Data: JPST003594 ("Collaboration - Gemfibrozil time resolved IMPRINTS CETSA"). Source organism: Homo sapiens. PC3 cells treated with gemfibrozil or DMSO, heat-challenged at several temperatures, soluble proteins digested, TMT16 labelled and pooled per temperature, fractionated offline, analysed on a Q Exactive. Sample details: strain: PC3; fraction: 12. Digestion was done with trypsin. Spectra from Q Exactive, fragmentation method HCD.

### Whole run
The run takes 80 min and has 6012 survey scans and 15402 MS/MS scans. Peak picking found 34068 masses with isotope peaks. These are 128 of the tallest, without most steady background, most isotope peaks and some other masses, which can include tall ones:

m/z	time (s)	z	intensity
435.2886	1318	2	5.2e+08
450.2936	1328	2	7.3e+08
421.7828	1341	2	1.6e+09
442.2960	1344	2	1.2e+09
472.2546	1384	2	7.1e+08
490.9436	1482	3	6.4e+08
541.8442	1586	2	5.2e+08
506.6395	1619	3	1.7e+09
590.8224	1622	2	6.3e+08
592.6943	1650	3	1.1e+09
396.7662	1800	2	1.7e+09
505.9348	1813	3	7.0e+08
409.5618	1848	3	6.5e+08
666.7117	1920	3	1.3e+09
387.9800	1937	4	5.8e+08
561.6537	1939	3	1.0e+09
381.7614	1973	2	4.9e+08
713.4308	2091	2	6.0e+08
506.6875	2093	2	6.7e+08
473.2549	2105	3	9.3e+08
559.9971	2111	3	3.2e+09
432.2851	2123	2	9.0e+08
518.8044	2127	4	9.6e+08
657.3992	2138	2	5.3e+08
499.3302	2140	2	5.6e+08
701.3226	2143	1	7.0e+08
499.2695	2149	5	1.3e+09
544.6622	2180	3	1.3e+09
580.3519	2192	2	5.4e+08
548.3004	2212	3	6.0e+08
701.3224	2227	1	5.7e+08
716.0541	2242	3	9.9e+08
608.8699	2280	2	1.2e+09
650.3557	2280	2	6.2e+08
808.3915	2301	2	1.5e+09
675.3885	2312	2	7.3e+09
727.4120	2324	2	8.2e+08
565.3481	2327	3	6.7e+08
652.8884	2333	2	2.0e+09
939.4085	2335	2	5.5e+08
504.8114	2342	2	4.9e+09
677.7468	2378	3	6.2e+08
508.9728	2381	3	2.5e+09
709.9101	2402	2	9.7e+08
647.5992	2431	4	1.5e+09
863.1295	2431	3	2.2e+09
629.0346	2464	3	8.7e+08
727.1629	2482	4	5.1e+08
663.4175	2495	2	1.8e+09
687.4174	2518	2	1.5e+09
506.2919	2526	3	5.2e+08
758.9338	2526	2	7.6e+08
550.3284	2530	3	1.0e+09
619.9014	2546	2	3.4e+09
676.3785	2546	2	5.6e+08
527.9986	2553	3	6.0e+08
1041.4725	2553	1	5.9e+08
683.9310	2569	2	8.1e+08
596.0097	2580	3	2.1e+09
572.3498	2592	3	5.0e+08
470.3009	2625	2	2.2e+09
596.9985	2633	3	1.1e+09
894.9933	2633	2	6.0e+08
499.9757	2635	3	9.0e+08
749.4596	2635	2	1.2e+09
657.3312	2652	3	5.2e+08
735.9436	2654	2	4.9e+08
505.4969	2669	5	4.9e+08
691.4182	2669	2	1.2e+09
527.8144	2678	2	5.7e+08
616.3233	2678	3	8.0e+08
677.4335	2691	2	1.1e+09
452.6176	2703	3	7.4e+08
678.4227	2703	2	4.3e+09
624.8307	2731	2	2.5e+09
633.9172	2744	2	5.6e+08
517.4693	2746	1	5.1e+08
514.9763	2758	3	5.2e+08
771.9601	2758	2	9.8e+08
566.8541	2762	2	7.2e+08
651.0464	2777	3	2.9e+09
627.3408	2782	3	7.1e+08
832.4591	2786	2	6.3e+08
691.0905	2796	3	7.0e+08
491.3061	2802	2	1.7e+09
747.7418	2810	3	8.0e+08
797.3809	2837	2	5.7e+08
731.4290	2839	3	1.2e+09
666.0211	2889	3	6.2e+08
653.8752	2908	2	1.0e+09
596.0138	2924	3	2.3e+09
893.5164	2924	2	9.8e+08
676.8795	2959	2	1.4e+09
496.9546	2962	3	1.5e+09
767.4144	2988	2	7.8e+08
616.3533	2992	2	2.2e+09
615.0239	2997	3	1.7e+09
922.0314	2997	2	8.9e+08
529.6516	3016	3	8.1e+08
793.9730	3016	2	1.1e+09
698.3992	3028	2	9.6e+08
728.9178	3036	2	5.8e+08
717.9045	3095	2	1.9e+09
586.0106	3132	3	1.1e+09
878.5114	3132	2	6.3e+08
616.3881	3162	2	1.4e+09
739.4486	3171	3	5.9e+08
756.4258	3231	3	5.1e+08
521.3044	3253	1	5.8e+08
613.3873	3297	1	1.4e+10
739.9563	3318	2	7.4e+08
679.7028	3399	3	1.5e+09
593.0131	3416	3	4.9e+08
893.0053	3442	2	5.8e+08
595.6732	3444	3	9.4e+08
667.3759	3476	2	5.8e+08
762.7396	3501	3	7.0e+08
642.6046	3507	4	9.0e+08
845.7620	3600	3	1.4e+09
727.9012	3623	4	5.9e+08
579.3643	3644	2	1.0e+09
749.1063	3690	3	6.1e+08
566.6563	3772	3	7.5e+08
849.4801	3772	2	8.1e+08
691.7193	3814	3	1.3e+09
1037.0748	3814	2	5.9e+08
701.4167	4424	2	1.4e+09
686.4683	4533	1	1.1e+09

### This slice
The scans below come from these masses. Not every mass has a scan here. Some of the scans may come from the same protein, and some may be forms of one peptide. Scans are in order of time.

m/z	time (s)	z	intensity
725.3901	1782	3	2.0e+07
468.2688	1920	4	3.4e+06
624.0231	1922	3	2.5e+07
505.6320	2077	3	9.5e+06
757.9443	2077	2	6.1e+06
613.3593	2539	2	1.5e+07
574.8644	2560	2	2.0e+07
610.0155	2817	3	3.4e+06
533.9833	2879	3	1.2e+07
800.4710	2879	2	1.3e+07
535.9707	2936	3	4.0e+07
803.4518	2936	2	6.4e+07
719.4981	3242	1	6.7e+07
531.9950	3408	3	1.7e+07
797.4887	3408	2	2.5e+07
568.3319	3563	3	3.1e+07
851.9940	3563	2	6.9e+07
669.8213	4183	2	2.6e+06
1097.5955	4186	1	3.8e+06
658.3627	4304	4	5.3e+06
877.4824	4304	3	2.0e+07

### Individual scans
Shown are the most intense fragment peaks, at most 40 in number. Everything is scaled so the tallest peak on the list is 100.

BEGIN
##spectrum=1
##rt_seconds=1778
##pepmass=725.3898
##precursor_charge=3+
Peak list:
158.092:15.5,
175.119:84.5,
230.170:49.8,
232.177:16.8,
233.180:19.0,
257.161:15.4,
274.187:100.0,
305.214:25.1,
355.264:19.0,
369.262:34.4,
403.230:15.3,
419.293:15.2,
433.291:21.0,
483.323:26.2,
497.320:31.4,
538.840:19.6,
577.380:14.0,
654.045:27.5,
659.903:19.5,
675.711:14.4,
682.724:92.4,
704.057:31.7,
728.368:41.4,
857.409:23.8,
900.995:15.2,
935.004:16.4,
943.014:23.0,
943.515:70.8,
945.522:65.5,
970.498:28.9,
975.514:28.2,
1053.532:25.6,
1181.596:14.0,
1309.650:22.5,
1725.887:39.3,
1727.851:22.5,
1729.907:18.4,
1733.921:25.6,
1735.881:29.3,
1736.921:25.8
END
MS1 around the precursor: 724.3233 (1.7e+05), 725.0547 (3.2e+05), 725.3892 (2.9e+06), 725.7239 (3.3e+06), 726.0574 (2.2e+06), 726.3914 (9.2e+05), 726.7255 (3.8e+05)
Putative peptide: [+304.2071]-K[+304.2071]QQM[+15.9949]LENQM[+15.9949]EVR (confident, 99%)
Protein: Spectrin beta chain, non-erythrocytic 1 (SPTBN1, Q01082)
Fragment annotation: 274.187 -> y2, 175.119 -> y1, 728.368 -> y6-CH4SO, 369.262 -> b1++, 704.057 -> precursor-CH4SO+++, 497.320 -> b3++, 970.498 -> y8-CH4SO, 305.214 -> cleaved tag, 857.409 -> y7-CH4SO, 433.291 -> b2++, 158.092 -> y1-NH3, 257.161 -> y2-NH3, 403.230 -> y3

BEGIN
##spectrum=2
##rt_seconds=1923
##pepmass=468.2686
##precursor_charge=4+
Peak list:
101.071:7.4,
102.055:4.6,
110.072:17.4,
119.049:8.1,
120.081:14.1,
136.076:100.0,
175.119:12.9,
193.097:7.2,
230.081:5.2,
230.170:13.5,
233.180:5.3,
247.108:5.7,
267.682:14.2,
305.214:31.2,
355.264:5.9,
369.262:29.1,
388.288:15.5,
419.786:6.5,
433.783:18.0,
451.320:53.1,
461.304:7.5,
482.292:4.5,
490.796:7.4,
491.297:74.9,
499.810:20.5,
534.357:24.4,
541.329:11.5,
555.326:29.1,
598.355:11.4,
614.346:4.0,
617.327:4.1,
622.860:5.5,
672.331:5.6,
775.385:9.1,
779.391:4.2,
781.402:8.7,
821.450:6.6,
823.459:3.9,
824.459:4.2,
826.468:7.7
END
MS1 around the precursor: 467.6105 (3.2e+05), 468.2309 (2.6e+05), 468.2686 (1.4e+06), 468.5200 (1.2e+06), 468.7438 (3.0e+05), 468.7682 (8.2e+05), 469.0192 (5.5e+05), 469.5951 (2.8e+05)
Putative peptide: [+304.2071]-K[+304.2071]EDQYM[+15.9949]K[+304.2071] (confident, 99%)
Protein: Biliverdin reductase A (BLVRA, P53004)
Fragment annotation: 136.076 -> immonium Y, 491.297 -> b3++, 451.320 -> y1, 305.214 -> cleaved tag, 369.262 -> b1++, 555.326 -> b4++, 534.357 -> y2-CH4SO, 433.783 -> b2++, 598.355 -> y2, 101.071 -> immonium Q, 102.055 -> immonium E, 482.292 -> b3-H2O++

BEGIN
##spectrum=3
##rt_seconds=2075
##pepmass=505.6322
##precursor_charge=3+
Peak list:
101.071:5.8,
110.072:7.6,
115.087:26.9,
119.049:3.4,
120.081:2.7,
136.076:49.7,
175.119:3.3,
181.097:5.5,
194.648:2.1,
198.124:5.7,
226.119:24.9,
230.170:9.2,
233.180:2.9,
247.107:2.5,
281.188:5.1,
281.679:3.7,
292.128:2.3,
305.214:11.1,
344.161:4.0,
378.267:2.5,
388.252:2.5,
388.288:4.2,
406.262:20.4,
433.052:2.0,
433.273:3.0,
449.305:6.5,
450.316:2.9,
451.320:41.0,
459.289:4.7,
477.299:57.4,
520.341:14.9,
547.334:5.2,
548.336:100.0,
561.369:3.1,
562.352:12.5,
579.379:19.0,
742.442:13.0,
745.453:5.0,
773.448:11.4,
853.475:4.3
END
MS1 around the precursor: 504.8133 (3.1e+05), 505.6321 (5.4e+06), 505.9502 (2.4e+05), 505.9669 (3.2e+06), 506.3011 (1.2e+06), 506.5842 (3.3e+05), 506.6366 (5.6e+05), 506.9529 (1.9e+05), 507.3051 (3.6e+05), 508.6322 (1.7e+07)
Putative peptide: [+304.2071]-TAAPQYQK[+304.2071] (confident, 99%)
Protein: N-acetylglucosamine-6-sulfatase (GNS, P15586)
Fragment annotation: 548.336 -> b3, 477.299 -> b2, 136.076 -> immonium Y, 451.320 -> y1, 226.119 -> int PQ, 406.262 -> b1, 579.379 -> y2, 520.341 -> a3, 742.442 -> y3, 562.352 -> y2-NH3, 773.448 -> b5, 305.214 -> cleaved tag, 449.305 -> a2, 101.071 -> immonium Q, 198.124 -> int PQ-CO, 745.453 -> a5, 459.289 -> b2-H2O, 853.475 -> y4-NH3, 281.679 -> y2-NH3++, 561.369 -> y2-H2O, 378.267 -> a1, 292.128 -> int QY

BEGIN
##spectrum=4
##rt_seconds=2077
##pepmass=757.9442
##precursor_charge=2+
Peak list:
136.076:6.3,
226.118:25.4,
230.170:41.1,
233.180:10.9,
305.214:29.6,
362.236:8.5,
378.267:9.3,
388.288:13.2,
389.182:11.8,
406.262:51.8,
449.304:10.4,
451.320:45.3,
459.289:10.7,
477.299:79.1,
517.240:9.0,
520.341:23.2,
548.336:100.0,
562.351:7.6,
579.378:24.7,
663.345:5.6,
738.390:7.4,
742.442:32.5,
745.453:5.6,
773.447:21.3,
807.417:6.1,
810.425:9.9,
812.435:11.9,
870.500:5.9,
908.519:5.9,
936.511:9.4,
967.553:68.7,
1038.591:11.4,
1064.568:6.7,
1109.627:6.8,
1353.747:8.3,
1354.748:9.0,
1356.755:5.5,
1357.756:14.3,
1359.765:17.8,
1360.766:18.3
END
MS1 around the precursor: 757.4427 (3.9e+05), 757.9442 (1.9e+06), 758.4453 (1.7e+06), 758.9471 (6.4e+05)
Same neutral mass as scan 3, at another charge and at about the same time. Recurring here: scan 3's b1, b2, b3, b5, y1, y2 and y3.
Putative peptide: [+304.2071]-TAAPQYQK[+304.2071] (confident, 99%)
Protein: N-acetylglucosamine-6-sulfatase (GNS, P15586)
Fragment annotation: 548.336 -> b3, 477.299 -> b2, 967.553 -> y5, 406.262 -> b1, 451.320 -> y1, 742.442 -> y3, 305.214 -> cleaved tag, 226.118 -> int PQ, 579.378 -> y2, 520.341 -> a3, 773.447 -> b5, 389.182 -> int PQY, 1038.591 -> y6, 459.289 -> b2-H2O, 449.304 -> a2, 936.511 -> b6, 378.267 -> a1, 517.240 -> int PQYQ, 562.351 -> y2-NH3, 1109.627 -> y7, 1064.568 -> b7, 136.076 -> immonium Y, 870.500 -> y4, 908.519 -> a6, 745.453 -> a5

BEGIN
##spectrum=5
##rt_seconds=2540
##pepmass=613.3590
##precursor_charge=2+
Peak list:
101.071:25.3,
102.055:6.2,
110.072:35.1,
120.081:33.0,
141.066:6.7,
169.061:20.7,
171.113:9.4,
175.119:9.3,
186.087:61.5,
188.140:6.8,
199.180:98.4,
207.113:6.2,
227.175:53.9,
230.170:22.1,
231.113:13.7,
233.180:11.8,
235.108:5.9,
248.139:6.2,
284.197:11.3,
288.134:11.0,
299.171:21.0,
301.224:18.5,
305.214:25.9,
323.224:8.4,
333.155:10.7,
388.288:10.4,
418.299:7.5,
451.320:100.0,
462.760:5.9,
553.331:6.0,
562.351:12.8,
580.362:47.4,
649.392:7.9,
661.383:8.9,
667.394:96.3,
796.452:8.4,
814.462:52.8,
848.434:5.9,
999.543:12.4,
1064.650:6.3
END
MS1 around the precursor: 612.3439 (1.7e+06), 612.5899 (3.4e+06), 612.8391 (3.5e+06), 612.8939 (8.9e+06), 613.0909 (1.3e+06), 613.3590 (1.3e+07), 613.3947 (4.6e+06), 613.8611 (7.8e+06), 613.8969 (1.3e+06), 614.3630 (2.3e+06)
Putative peptide: LLGQFSEK[+304.2071] (confident, 99%)
Protein: Biliverdin reductase A (BLVRA, P53004)
Fragment annotation: 451.320 -> y1, 199.180 -> a2, 667.394 -> y3, 186.087 -> int GQ, 227.175 -> b2, 814.462 -> y4, 580.362 -> y2, 120.081 -> immonium F, 305.214 -> cleaved tag, 101.071 -> immonium Q, 299.171 -> int LGQ, 562.351 -> y2-H2O, 999.543 -> y6, 284.197 -> b3, 333.155 -> int GQF, 171.113 -> int LG, 796.452 -> y4-H2O, 102.055 -> immonium E, 207.113 -> int FS-CO, 235.108 -> int FS, 462.760 -> y5-H2O++

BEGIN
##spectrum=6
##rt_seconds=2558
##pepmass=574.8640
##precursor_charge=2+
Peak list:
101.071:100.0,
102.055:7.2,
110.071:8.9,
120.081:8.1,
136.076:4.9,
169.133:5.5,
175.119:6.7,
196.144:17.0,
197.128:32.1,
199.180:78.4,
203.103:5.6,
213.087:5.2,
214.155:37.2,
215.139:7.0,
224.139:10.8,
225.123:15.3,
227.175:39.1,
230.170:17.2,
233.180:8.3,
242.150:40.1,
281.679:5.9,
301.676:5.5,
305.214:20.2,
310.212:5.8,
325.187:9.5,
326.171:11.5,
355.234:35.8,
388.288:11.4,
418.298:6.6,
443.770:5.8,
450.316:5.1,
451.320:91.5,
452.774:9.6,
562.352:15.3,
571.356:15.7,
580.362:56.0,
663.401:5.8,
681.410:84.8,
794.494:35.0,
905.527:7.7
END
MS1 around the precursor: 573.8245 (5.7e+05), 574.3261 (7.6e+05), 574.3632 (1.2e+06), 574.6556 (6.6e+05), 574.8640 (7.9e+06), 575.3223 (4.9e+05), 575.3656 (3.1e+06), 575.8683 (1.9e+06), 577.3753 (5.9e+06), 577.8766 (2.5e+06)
Putative peptide: LLQLTEK[+304.2071] (confident, 98%)
Protein: Spectrin beta chain, non-erythrocytic 1 (SPTBN1, Q01082) (or a close relative)
Fragment annotation: 101.071 -> immonium Q, 451.320 -> y1, 681.410 -> y3, 199.180 -> a2, 580.362 -> y2, 242.150 -> int LQ, 227.175 -> b2, 214.155 -> int LQ-CO, 355.234 -> b3, 794.494 -> y4, 197.128 -> int LT-H2O, 305.214 -> cleaved tag, 562.352 -> y2-H2O, 452.774 -> y5-H2O++, 905.527 -> y5-NH3, 102.055 -> immonium E, 215.139 -> int LT, 663.401 -> y3-H2O

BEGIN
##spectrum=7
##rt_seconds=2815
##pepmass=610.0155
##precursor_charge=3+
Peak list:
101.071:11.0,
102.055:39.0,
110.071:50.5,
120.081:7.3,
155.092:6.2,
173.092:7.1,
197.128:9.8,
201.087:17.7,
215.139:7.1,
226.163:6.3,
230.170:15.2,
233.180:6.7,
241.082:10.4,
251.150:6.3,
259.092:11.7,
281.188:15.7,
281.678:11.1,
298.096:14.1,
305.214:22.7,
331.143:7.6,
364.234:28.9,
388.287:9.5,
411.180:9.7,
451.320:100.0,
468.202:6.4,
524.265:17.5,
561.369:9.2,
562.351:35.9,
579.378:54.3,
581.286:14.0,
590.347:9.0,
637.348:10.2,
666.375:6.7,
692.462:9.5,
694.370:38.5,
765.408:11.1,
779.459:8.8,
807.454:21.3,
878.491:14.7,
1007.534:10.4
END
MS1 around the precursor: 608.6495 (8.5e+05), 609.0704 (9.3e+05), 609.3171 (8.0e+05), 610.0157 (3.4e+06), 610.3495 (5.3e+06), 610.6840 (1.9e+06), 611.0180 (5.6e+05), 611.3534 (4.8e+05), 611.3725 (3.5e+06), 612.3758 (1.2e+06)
Putative peptide: ILHC[+57.0215]LGLAEEIQK[+304.2071] (confident, 99%)
Protein: Biliverdin reductase A (BLVRA, P53004)
Fragment annotation: 451.320 -> y1, 579.378 -> y2, 110.071 -> immonium H, 102.055 -> immonium E, 694.370 -> b6, 562.351 -> y2-NH3, 364.234 -> b3, 305.214 -> cleaved tag, 807.454 -> b7, 201.087 -> int AE, 524.265 -> b4, 878.491 -> b8, 298.096 -> int HC[+57.0215], 259.092 -> int EE, 281.678 -> y2-NH3++, 101.071 -> immonium Q, 241.082 -> int EE-H2O, 1007.534 -> b9, 637.348 -> b5, 411.180 -> int LHC[+57.0215], 692.462 -> y3, 561.369 -> y2-H2O, 779.459 -> a7, 331.143 -> int C[+57.0215]LG, 173.092 -> int AE-CO, 666.375 -> a6, 468.202 -> int HC[+57.0215]LG, 251.150 -> int LH, 226.163 -> y1++

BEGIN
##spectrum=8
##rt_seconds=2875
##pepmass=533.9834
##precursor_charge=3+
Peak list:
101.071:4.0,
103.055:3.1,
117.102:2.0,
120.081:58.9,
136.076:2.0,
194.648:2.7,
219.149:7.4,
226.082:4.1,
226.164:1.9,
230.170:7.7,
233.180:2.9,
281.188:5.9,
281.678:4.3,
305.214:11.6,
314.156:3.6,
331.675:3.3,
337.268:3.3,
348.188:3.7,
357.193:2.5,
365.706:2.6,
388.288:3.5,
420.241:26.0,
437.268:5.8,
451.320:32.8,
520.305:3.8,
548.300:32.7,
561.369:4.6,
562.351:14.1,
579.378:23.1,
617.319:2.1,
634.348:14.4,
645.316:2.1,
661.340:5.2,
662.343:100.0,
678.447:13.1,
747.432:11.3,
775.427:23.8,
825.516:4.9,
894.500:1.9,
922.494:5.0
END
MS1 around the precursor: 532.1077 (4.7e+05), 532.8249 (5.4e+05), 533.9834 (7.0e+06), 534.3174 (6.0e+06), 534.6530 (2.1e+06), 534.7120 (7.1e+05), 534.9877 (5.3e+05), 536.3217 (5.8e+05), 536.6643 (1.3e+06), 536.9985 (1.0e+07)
Putative peptide: [+304.2071]-DQNIFVQK[+304.2071] (confident, 99%)
Protein: Biliverdin reductase A (BLVRA, P53004)
Fragment annotation: 662.343 -> b3, 120.081 -> immonium F, 451.320 -> y1, 548.300 -> b2, 420.241 -> b1, 775.427 -> b4, 579.378 -> y2, 634.348 -> a3, 562.351 -> y2-NH3, 678.447 -> y3, 305.214 -> cleaved tag, 747.432 -> a4, 922.494 -> b5, 825.516 -> y4, 561.369 -> y2-H2O, 281.678 -> y2-NH3++, 101.071 -> immonium Q, 520.305 -> a2, 645.316 -> b3-NH3, 894.500 -> a5, 226.164 -> y1++

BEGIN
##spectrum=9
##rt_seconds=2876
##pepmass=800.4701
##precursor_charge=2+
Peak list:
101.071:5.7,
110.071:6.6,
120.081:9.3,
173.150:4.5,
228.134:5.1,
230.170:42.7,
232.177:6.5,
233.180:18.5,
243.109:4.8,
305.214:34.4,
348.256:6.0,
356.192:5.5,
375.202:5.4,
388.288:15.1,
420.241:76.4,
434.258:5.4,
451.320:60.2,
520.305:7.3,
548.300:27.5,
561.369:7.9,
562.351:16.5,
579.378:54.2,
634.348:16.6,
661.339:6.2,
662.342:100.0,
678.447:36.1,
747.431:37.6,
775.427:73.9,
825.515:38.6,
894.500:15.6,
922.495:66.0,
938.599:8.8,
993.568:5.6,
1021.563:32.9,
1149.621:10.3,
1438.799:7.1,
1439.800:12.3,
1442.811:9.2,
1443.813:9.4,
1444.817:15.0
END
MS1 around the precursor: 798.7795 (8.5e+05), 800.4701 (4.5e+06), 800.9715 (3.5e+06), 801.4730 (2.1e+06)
Same neutral mass as scan 8, in a different charge state and at about the same time. Recurring here: scan 8's b2, b3, b4, b5, y1, y2, y3 and y4.
Putative peptide: [+304.2071]-DQNIFVQK[+304.2071] (confident, 99%)
Protein: Biliverdin reductase A (BLVRA, P53004)
Fragment annotation: 662.342 -> b3, 420.241 -> b1, 775.427 -> b4, 922.495 -> b5, 451.320 -> y1, 579.378 -> y2, 825.515 -> y4, 747.431 -> a4, 678.447 -> y3, 305.214 -> cleaved tag, 1021.563 -> b6, 548.300 -> b2, 634.348 -> a3, 562.351 -> y2-NH3, 894.500 -> a5, 1149.621 -> b7, 120.081 -> immonium F, 938.599 -> y5, 561.369 -> y2-H2O, 520.305 -> a2, 101.071 -> immonium Q, 993.568 -> a6, 356.192 -> int QNI, 375.202 -> int NIF, 228.134 -> int NI, 243.109 -> int QN

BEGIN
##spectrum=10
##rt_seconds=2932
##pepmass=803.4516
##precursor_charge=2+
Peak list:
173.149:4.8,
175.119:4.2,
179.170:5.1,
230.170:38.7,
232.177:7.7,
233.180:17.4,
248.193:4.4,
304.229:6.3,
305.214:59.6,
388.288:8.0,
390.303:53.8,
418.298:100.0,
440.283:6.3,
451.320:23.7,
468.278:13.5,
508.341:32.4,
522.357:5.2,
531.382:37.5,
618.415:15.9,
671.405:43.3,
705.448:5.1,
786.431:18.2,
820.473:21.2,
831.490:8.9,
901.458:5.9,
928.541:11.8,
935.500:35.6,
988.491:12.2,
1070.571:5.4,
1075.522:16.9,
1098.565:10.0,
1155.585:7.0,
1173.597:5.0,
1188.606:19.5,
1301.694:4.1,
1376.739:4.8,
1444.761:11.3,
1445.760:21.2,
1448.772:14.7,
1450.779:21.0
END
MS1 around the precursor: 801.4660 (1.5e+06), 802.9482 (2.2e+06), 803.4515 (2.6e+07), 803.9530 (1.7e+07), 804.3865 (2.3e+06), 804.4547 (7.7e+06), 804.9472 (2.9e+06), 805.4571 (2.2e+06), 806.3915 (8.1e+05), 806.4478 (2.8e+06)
Putative peptide: [+304.2071]-ILSSDDYGK[+304.2071] (confident, 99%)
Protein: Spectrin beta chain, non-erythrocytic 1 (SPTBN1, Q01082)
Fragment annotation: 418.298 -> b1, 305.214 -> cleaved tag, 390.303 -> a1, 671.405 -> y3, 531.382 -> b2, 935.500 -> b6, 508.341 -> y2, 451.320 -> y1, 820.473 -> b5, 1188.606 -> y8, 786.431 -> y4, 1075.522 -> y7, 618.415 -> b3, 988.491 -> y6, 1098.565 -> b7, 1155.585 -> b8, 901.458 -> y5, 1070.571 -> a7, 705.448 -> b4

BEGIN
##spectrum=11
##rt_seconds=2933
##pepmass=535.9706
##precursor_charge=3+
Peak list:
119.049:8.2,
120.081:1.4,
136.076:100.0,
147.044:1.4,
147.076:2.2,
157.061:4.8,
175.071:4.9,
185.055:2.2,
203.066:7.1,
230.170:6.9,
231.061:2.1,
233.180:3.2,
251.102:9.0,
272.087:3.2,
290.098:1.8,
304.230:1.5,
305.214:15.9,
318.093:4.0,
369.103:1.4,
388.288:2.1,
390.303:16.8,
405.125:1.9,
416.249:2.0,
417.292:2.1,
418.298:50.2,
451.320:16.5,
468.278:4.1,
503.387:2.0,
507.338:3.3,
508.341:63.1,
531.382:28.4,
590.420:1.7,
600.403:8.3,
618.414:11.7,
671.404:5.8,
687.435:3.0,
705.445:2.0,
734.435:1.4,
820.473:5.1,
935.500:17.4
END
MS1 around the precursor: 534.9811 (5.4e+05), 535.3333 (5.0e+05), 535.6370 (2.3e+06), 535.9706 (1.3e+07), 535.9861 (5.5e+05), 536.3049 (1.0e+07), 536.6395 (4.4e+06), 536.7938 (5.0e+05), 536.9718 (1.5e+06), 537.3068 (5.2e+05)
Same neutral mass as scan 10, in a different charge state and at about the same time. Recurring here: scan 10's b2, b3, b4, b5, b6, y1, y2 and y3.
Putative peptide: [+304.2071]-ILSSDDYGK[+304.2071] (confident, 99%)
Protein: Spectrin beta chain, non-erythrocytic 1 (SPTBN1, Q01082)
Fragment annotation: 136.076 -> immonium Y, 508.341 -> y2, 418.298 -> b1, 531.382 -> b2, 935.500 -> b6, 390.303 -> a1, 451.320 -> y1, 305.214 -> cleaved tag, 618.414 -> b3, 600.403 -> b3-H2O, 203.066 -> int SD, 671.404 -> y3, 820.473 -> b5, 175.071 -> int SS, 157.061 -> int SS-H2O, 318.093 -> int SDD, 272.087 -> int SSD-H2O, 687.435 -> b4-H2O, 147.076 -> int SS-CO, 185.055 -> int SD-H2O, 231.061 -> int DD, 503.387 -> a2, 705.445 -> b4, 405.125 -> int SSDD, 290.098 -> int SSD, 590.420 -> a3

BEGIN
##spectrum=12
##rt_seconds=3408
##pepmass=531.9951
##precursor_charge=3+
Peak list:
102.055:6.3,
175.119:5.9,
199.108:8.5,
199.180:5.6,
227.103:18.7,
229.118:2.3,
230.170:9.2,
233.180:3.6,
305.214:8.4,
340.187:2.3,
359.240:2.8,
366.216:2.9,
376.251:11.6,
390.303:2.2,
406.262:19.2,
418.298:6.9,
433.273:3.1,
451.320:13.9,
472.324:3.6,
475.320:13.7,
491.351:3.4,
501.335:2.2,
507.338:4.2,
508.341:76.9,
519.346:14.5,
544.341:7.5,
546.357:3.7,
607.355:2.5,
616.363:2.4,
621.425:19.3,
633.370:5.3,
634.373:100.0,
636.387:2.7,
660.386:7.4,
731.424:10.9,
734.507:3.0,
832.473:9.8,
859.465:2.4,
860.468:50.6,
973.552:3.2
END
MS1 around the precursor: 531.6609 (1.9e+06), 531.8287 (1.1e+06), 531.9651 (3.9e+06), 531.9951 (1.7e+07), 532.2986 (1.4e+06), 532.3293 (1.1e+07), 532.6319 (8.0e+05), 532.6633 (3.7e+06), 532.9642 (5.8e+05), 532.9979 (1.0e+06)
Putative peptide: [+304.2071]-TIDPELLGK[+304.2071] (confident, 99%)
Protein: N-acetylglucosamine-6-sulfatase (GNS, P15586)
Fragment annotation: 634.373 -> b3, 508.341 -> y2, 860.468 -> b5, 621.425 -> y3, 406.262 -> b1, 227.103 -> int PE, 519.346 -> b2, 451.320 -> y1, 731.424 -> b4, 832.473 -> a5, 199.108 -> int PE-CO, 305.214 -> cleaved tag, 102.055 -> immonium E, 491.351 -> a2, 973.552 -> b6, 734.507 -> y4, 616.363 -> b3-H2O, 340.187 -> int PEL, 229.118 -> int ID, 501.335 -> b2-H2O

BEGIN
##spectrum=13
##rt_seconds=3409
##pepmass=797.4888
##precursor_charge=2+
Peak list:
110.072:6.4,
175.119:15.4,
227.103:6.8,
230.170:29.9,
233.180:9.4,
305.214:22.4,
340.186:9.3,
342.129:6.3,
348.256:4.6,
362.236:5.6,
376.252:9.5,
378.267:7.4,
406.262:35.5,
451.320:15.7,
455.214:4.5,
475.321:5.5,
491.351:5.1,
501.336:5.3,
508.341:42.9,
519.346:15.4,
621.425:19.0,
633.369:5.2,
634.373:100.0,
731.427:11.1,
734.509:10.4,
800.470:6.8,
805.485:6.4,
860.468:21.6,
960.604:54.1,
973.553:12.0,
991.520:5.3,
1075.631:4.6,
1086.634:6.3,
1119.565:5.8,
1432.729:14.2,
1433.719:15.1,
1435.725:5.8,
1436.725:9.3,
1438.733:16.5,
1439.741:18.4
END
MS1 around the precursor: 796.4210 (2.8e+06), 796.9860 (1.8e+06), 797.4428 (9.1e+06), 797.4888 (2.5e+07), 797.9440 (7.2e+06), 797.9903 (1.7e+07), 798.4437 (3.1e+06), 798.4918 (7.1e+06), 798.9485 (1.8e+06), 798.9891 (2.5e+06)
The same neutral mass as scan 12, at another charge and at about the same time. The peaks in common include scan 12's b3, b4, b5, b6, y1, y2, y3 and y4.
Putative peptide: [+304.2071]-TIDPELLGK[+304.2071] (confident, 99%)
Protein: N-acetylglucosamine-6-sulfatase (GNS, P15586)
Fragment annotation: 634.373 -> b3, 960.604 -> y6, 508.341 -> y2, 406.262 -> b1, 305.214 -> cleaved tag, 860.468 -> b5, 621.425 -> y3, 451.320 -> y1, 519.346 -> b2, 973.553 -> b6, 731.427 -> b4, 734.509 -> y4, 340.186 -> int PEL, 378.267 -> a1, 227.103 -> int PE, 342.129 -> int DPE, 1086.634 -> b7, 501.336 -> b2-H2O, 491.351 -> a2, 1075.631 -> y7, 455.214 -> int IDPE

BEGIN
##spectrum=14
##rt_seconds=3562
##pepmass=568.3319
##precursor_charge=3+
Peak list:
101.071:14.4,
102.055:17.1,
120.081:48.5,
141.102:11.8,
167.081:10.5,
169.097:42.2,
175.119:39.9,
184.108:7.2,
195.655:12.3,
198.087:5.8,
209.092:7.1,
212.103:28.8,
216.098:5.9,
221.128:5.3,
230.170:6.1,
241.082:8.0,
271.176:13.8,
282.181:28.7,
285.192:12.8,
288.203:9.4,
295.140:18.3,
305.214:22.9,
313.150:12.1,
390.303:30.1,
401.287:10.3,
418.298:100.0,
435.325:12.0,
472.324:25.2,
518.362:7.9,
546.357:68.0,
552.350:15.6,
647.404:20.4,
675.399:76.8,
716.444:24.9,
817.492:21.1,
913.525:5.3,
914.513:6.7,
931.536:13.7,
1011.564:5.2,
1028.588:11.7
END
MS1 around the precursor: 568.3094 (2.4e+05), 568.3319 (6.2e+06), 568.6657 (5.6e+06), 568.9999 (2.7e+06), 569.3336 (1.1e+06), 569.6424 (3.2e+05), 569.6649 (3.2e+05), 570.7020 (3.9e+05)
Putative peptide: [+304.2071]-IQEPNTFPAILR (confident, 99%)
Protein: N-acetylglucosamine-6-sulfatase (GNS, P15586)
Fragment annotation: 418.298 -> b1, 675.399 -> b3, 546.357 -> b2, 120.081 -> immonium F, 169.097 -> int PA, 175.119 -> y1, 390.303 -> a1, 212.103 -> int PN, 282.181 -> int PAI, 472.324 -> y4, 716.444 -> y6, 305.214 -> cleaved tag, 817.492 -> y7, 647.404 -> a3, 295.140 -> int PNT-H2O, 102.055 -> immonium E, 552.350 -> y5-NH3, 101.071 -> immonium Q, 271.176 -> y2-NH3, 931.536 -> y8, 285.192 -> y5++, 313.150 -> int PNT, 141.102 -> int PA-CO, 1028.588 -> y9, 401.287 -> y3, 288.203 -> y2, 518.362 -> a2, 184.108 -> int PN-CO, 914.513 -> y8-NH3, 216.098 -> int NT, 198.087 -> int NT-H2O, 913.525 -> y8-H2O, 1011.564 -> y9-NH3

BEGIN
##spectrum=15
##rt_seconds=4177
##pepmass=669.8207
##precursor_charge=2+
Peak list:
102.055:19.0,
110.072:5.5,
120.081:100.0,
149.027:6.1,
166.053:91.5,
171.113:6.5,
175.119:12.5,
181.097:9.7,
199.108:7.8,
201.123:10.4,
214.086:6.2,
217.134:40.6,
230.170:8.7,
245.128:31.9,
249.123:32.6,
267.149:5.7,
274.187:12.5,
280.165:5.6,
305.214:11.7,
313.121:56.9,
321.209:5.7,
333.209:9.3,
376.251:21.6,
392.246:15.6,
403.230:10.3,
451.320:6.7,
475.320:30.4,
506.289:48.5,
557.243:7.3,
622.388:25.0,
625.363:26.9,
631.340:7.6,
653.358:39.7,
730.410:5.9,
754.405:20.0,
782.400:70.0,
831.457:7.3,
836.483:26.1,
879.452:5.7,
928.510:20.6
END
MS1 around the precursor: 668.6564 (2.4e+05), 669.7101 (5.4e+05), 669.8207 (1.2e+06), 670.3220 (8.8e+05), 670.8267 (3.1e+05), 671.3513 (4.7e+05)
Putative peptide: [+304.2071]-SNFEPFFM[+15.9949] (confident, 99%)
Protein: N-acetylglucosamine-6-sulfatase (GNS, P15586)
Fragment annotation: 120.081 -> immonium F, 166.053 -> y1, 782.400 -> b4, 313.121 -> y2, 506.289 -> b2, 217.134 -> int PF-CO, 653.358 -> b3, 249.123 -> y2-CH4SO, 245.128 -> int PF, 625.363 -> a3, 754.405 -> a4, 102.055 -> immonium E, 392.246 -> b1, 305.214 -> cleaved tag, 557.243 -> y4, 879.452 -> b5

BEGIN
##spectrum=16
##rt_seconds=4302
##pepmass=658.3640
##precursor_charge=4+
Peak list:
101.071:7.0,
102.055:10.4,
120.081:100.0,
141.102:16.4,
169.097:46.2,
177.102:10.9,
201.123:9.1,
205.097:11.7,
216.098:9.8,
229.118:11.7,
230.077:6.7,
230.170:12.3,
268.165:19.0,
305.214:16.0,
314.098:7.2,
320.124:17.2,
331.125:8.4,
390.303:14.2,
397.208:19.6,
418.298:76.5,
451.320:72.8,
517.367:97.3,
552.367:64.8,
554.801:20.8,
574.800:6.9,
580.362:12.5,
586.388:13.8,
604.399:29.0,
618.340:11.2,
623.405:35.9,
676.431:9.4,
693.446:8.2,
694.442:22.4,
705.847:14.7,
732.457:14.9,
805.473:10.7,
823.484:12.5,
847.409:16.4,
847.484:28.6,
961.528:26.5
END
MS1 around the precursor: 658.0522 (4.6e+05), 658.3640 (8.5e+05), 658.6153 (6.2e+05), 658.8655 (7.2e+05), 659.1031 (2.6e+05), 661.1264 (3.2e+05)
Putative peptide: [+304.2071]-LVSQDNFGFDLPAVEAATK[+304.2071] (confident, 99%)
Protein: Spectrin beta chain, non-erythrocytic 1 (SPTBN1, Q01082)
Fragment annotation: 120.081 -> immonium F, 517.367 -> b2, 418.298 -> b1, 451.320 -> y1, 552.367 -> y2, 169.097 -> int PA, 623.405 -> y3, 604.399 -> b3, 847.484 -> b5, 961.528 -> b6, 694.442 -> y4, 397.208 -> int DLPA, 268.165 -> int PAV, 320.124 -> int GFD, 141.102 -> int PA-CO, 305.214 -> cleaved tag, 732.457 -> b4, 390.303 -> a1, 586.388 -> b3-H2O, 823.484 -> y5, 229.118 -> int DL, 205.097 -> int FG, 177.102 -> int FG-CO, 805.473 -> y5-H2O, 102.055 -> immonium E, 216.098 -> int SQ, 676.431 -> y4-H2O, 201.123 -> int DL-CO, 331.125 -> int SQD, 101.071 -> immonium Q, 230.077 -> int DN

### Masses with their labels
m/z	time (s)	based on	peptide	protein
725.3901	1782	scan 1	[+304.2071]-K[+304.2071]QQM[+15.9949]LENQM[+15.9949]EVR	SPTBN1
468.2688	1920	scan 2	[+304.2071]-K[+304.2071]EDQYM[+15.9949]K[+304.2071]	BLVRA
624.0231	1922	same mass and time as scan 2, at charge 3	[+304.2071]-K[+304.2071]EDQYM[+15.9949]K[+304.2071]	BLVRA
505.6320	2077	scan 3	[+304.2071]-TAAPQYQK[+304.2071]	GNS
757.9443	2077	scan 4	[+304.2071]-TAAPQYQK[+304.2071]	GNS
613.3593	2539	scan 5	LLGQFSEK[+304.2071]	BLVRA
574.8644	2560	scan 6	LLQLTEK[+304.2071]	SPTBN1 (or a close relative)
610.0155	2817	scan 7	ILHC[+57.0215]LGLAEEIQK[+304.2071]	BLVRA
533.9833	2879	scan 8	[+304.2071]-DQNIFVQK[+304.2071]	BLVRA
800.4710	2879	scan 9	[+304.2071]-DQNIFVQK[+304.2071]	BLVRA
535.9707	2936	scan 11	[+304.2071]-ILSSDDYGK[+304.2071]	SPTBN1
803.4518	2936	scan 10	[+304.2071]-ILSSDDYGK[+304.2071]	SPTBN1
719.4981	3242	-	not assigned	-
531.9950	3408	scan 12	[+304.2071]-TIDPELLGK[+304.2071]	GNS
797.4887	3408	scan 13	[+304.2071]-TIDPELLGK[+304.2071]	GNS
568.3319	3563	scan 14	[+304.2071]-IQEPNTFPAILR	GNS
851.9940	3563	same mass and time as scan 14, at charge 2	[+304.2071]-IQEPNTFPAILR	GNS
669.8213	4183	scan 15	[+304.2071]-SNFEPFFM[+15.9949]	GNS
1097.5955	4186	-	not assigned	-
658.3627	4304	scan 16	[+304.2071]-LVSQDNFGFDLPAVEAATK[+304.2071]	SPTBN1
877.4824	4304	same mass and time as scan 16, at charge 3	[+304.2071]-LVSQDNFGFDLPAVEAATK[+304.2071]	SPTBN1

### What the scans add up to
- Scans 1, 6, 10, 11 and 16: 4 peptides of Spectrin beta chain, non-erythrocytic 1 (SPTBN1, Q01082). These scans cover residues 444-462, 660-668, 1421-1432 and 1992-1998 of its 2364 residues. 1 of the peptides could also come from a close relative.
- Scans 2, 5, 7, 8 and 9: 4 peptides of Biliverdin reductase A (BLVRA, P53004). These scans cover residues 194-200, 254-269 and 278-290 of its 296 residues.
- Scans 3, 4, 12, 13, 14 and 15: 4 peptides of N-acetylglucosamine-6-sulfatase (GNS, P15586). These scans cover residues 126-137, 220-227, 239-246 and 494-502 of its 552 residues.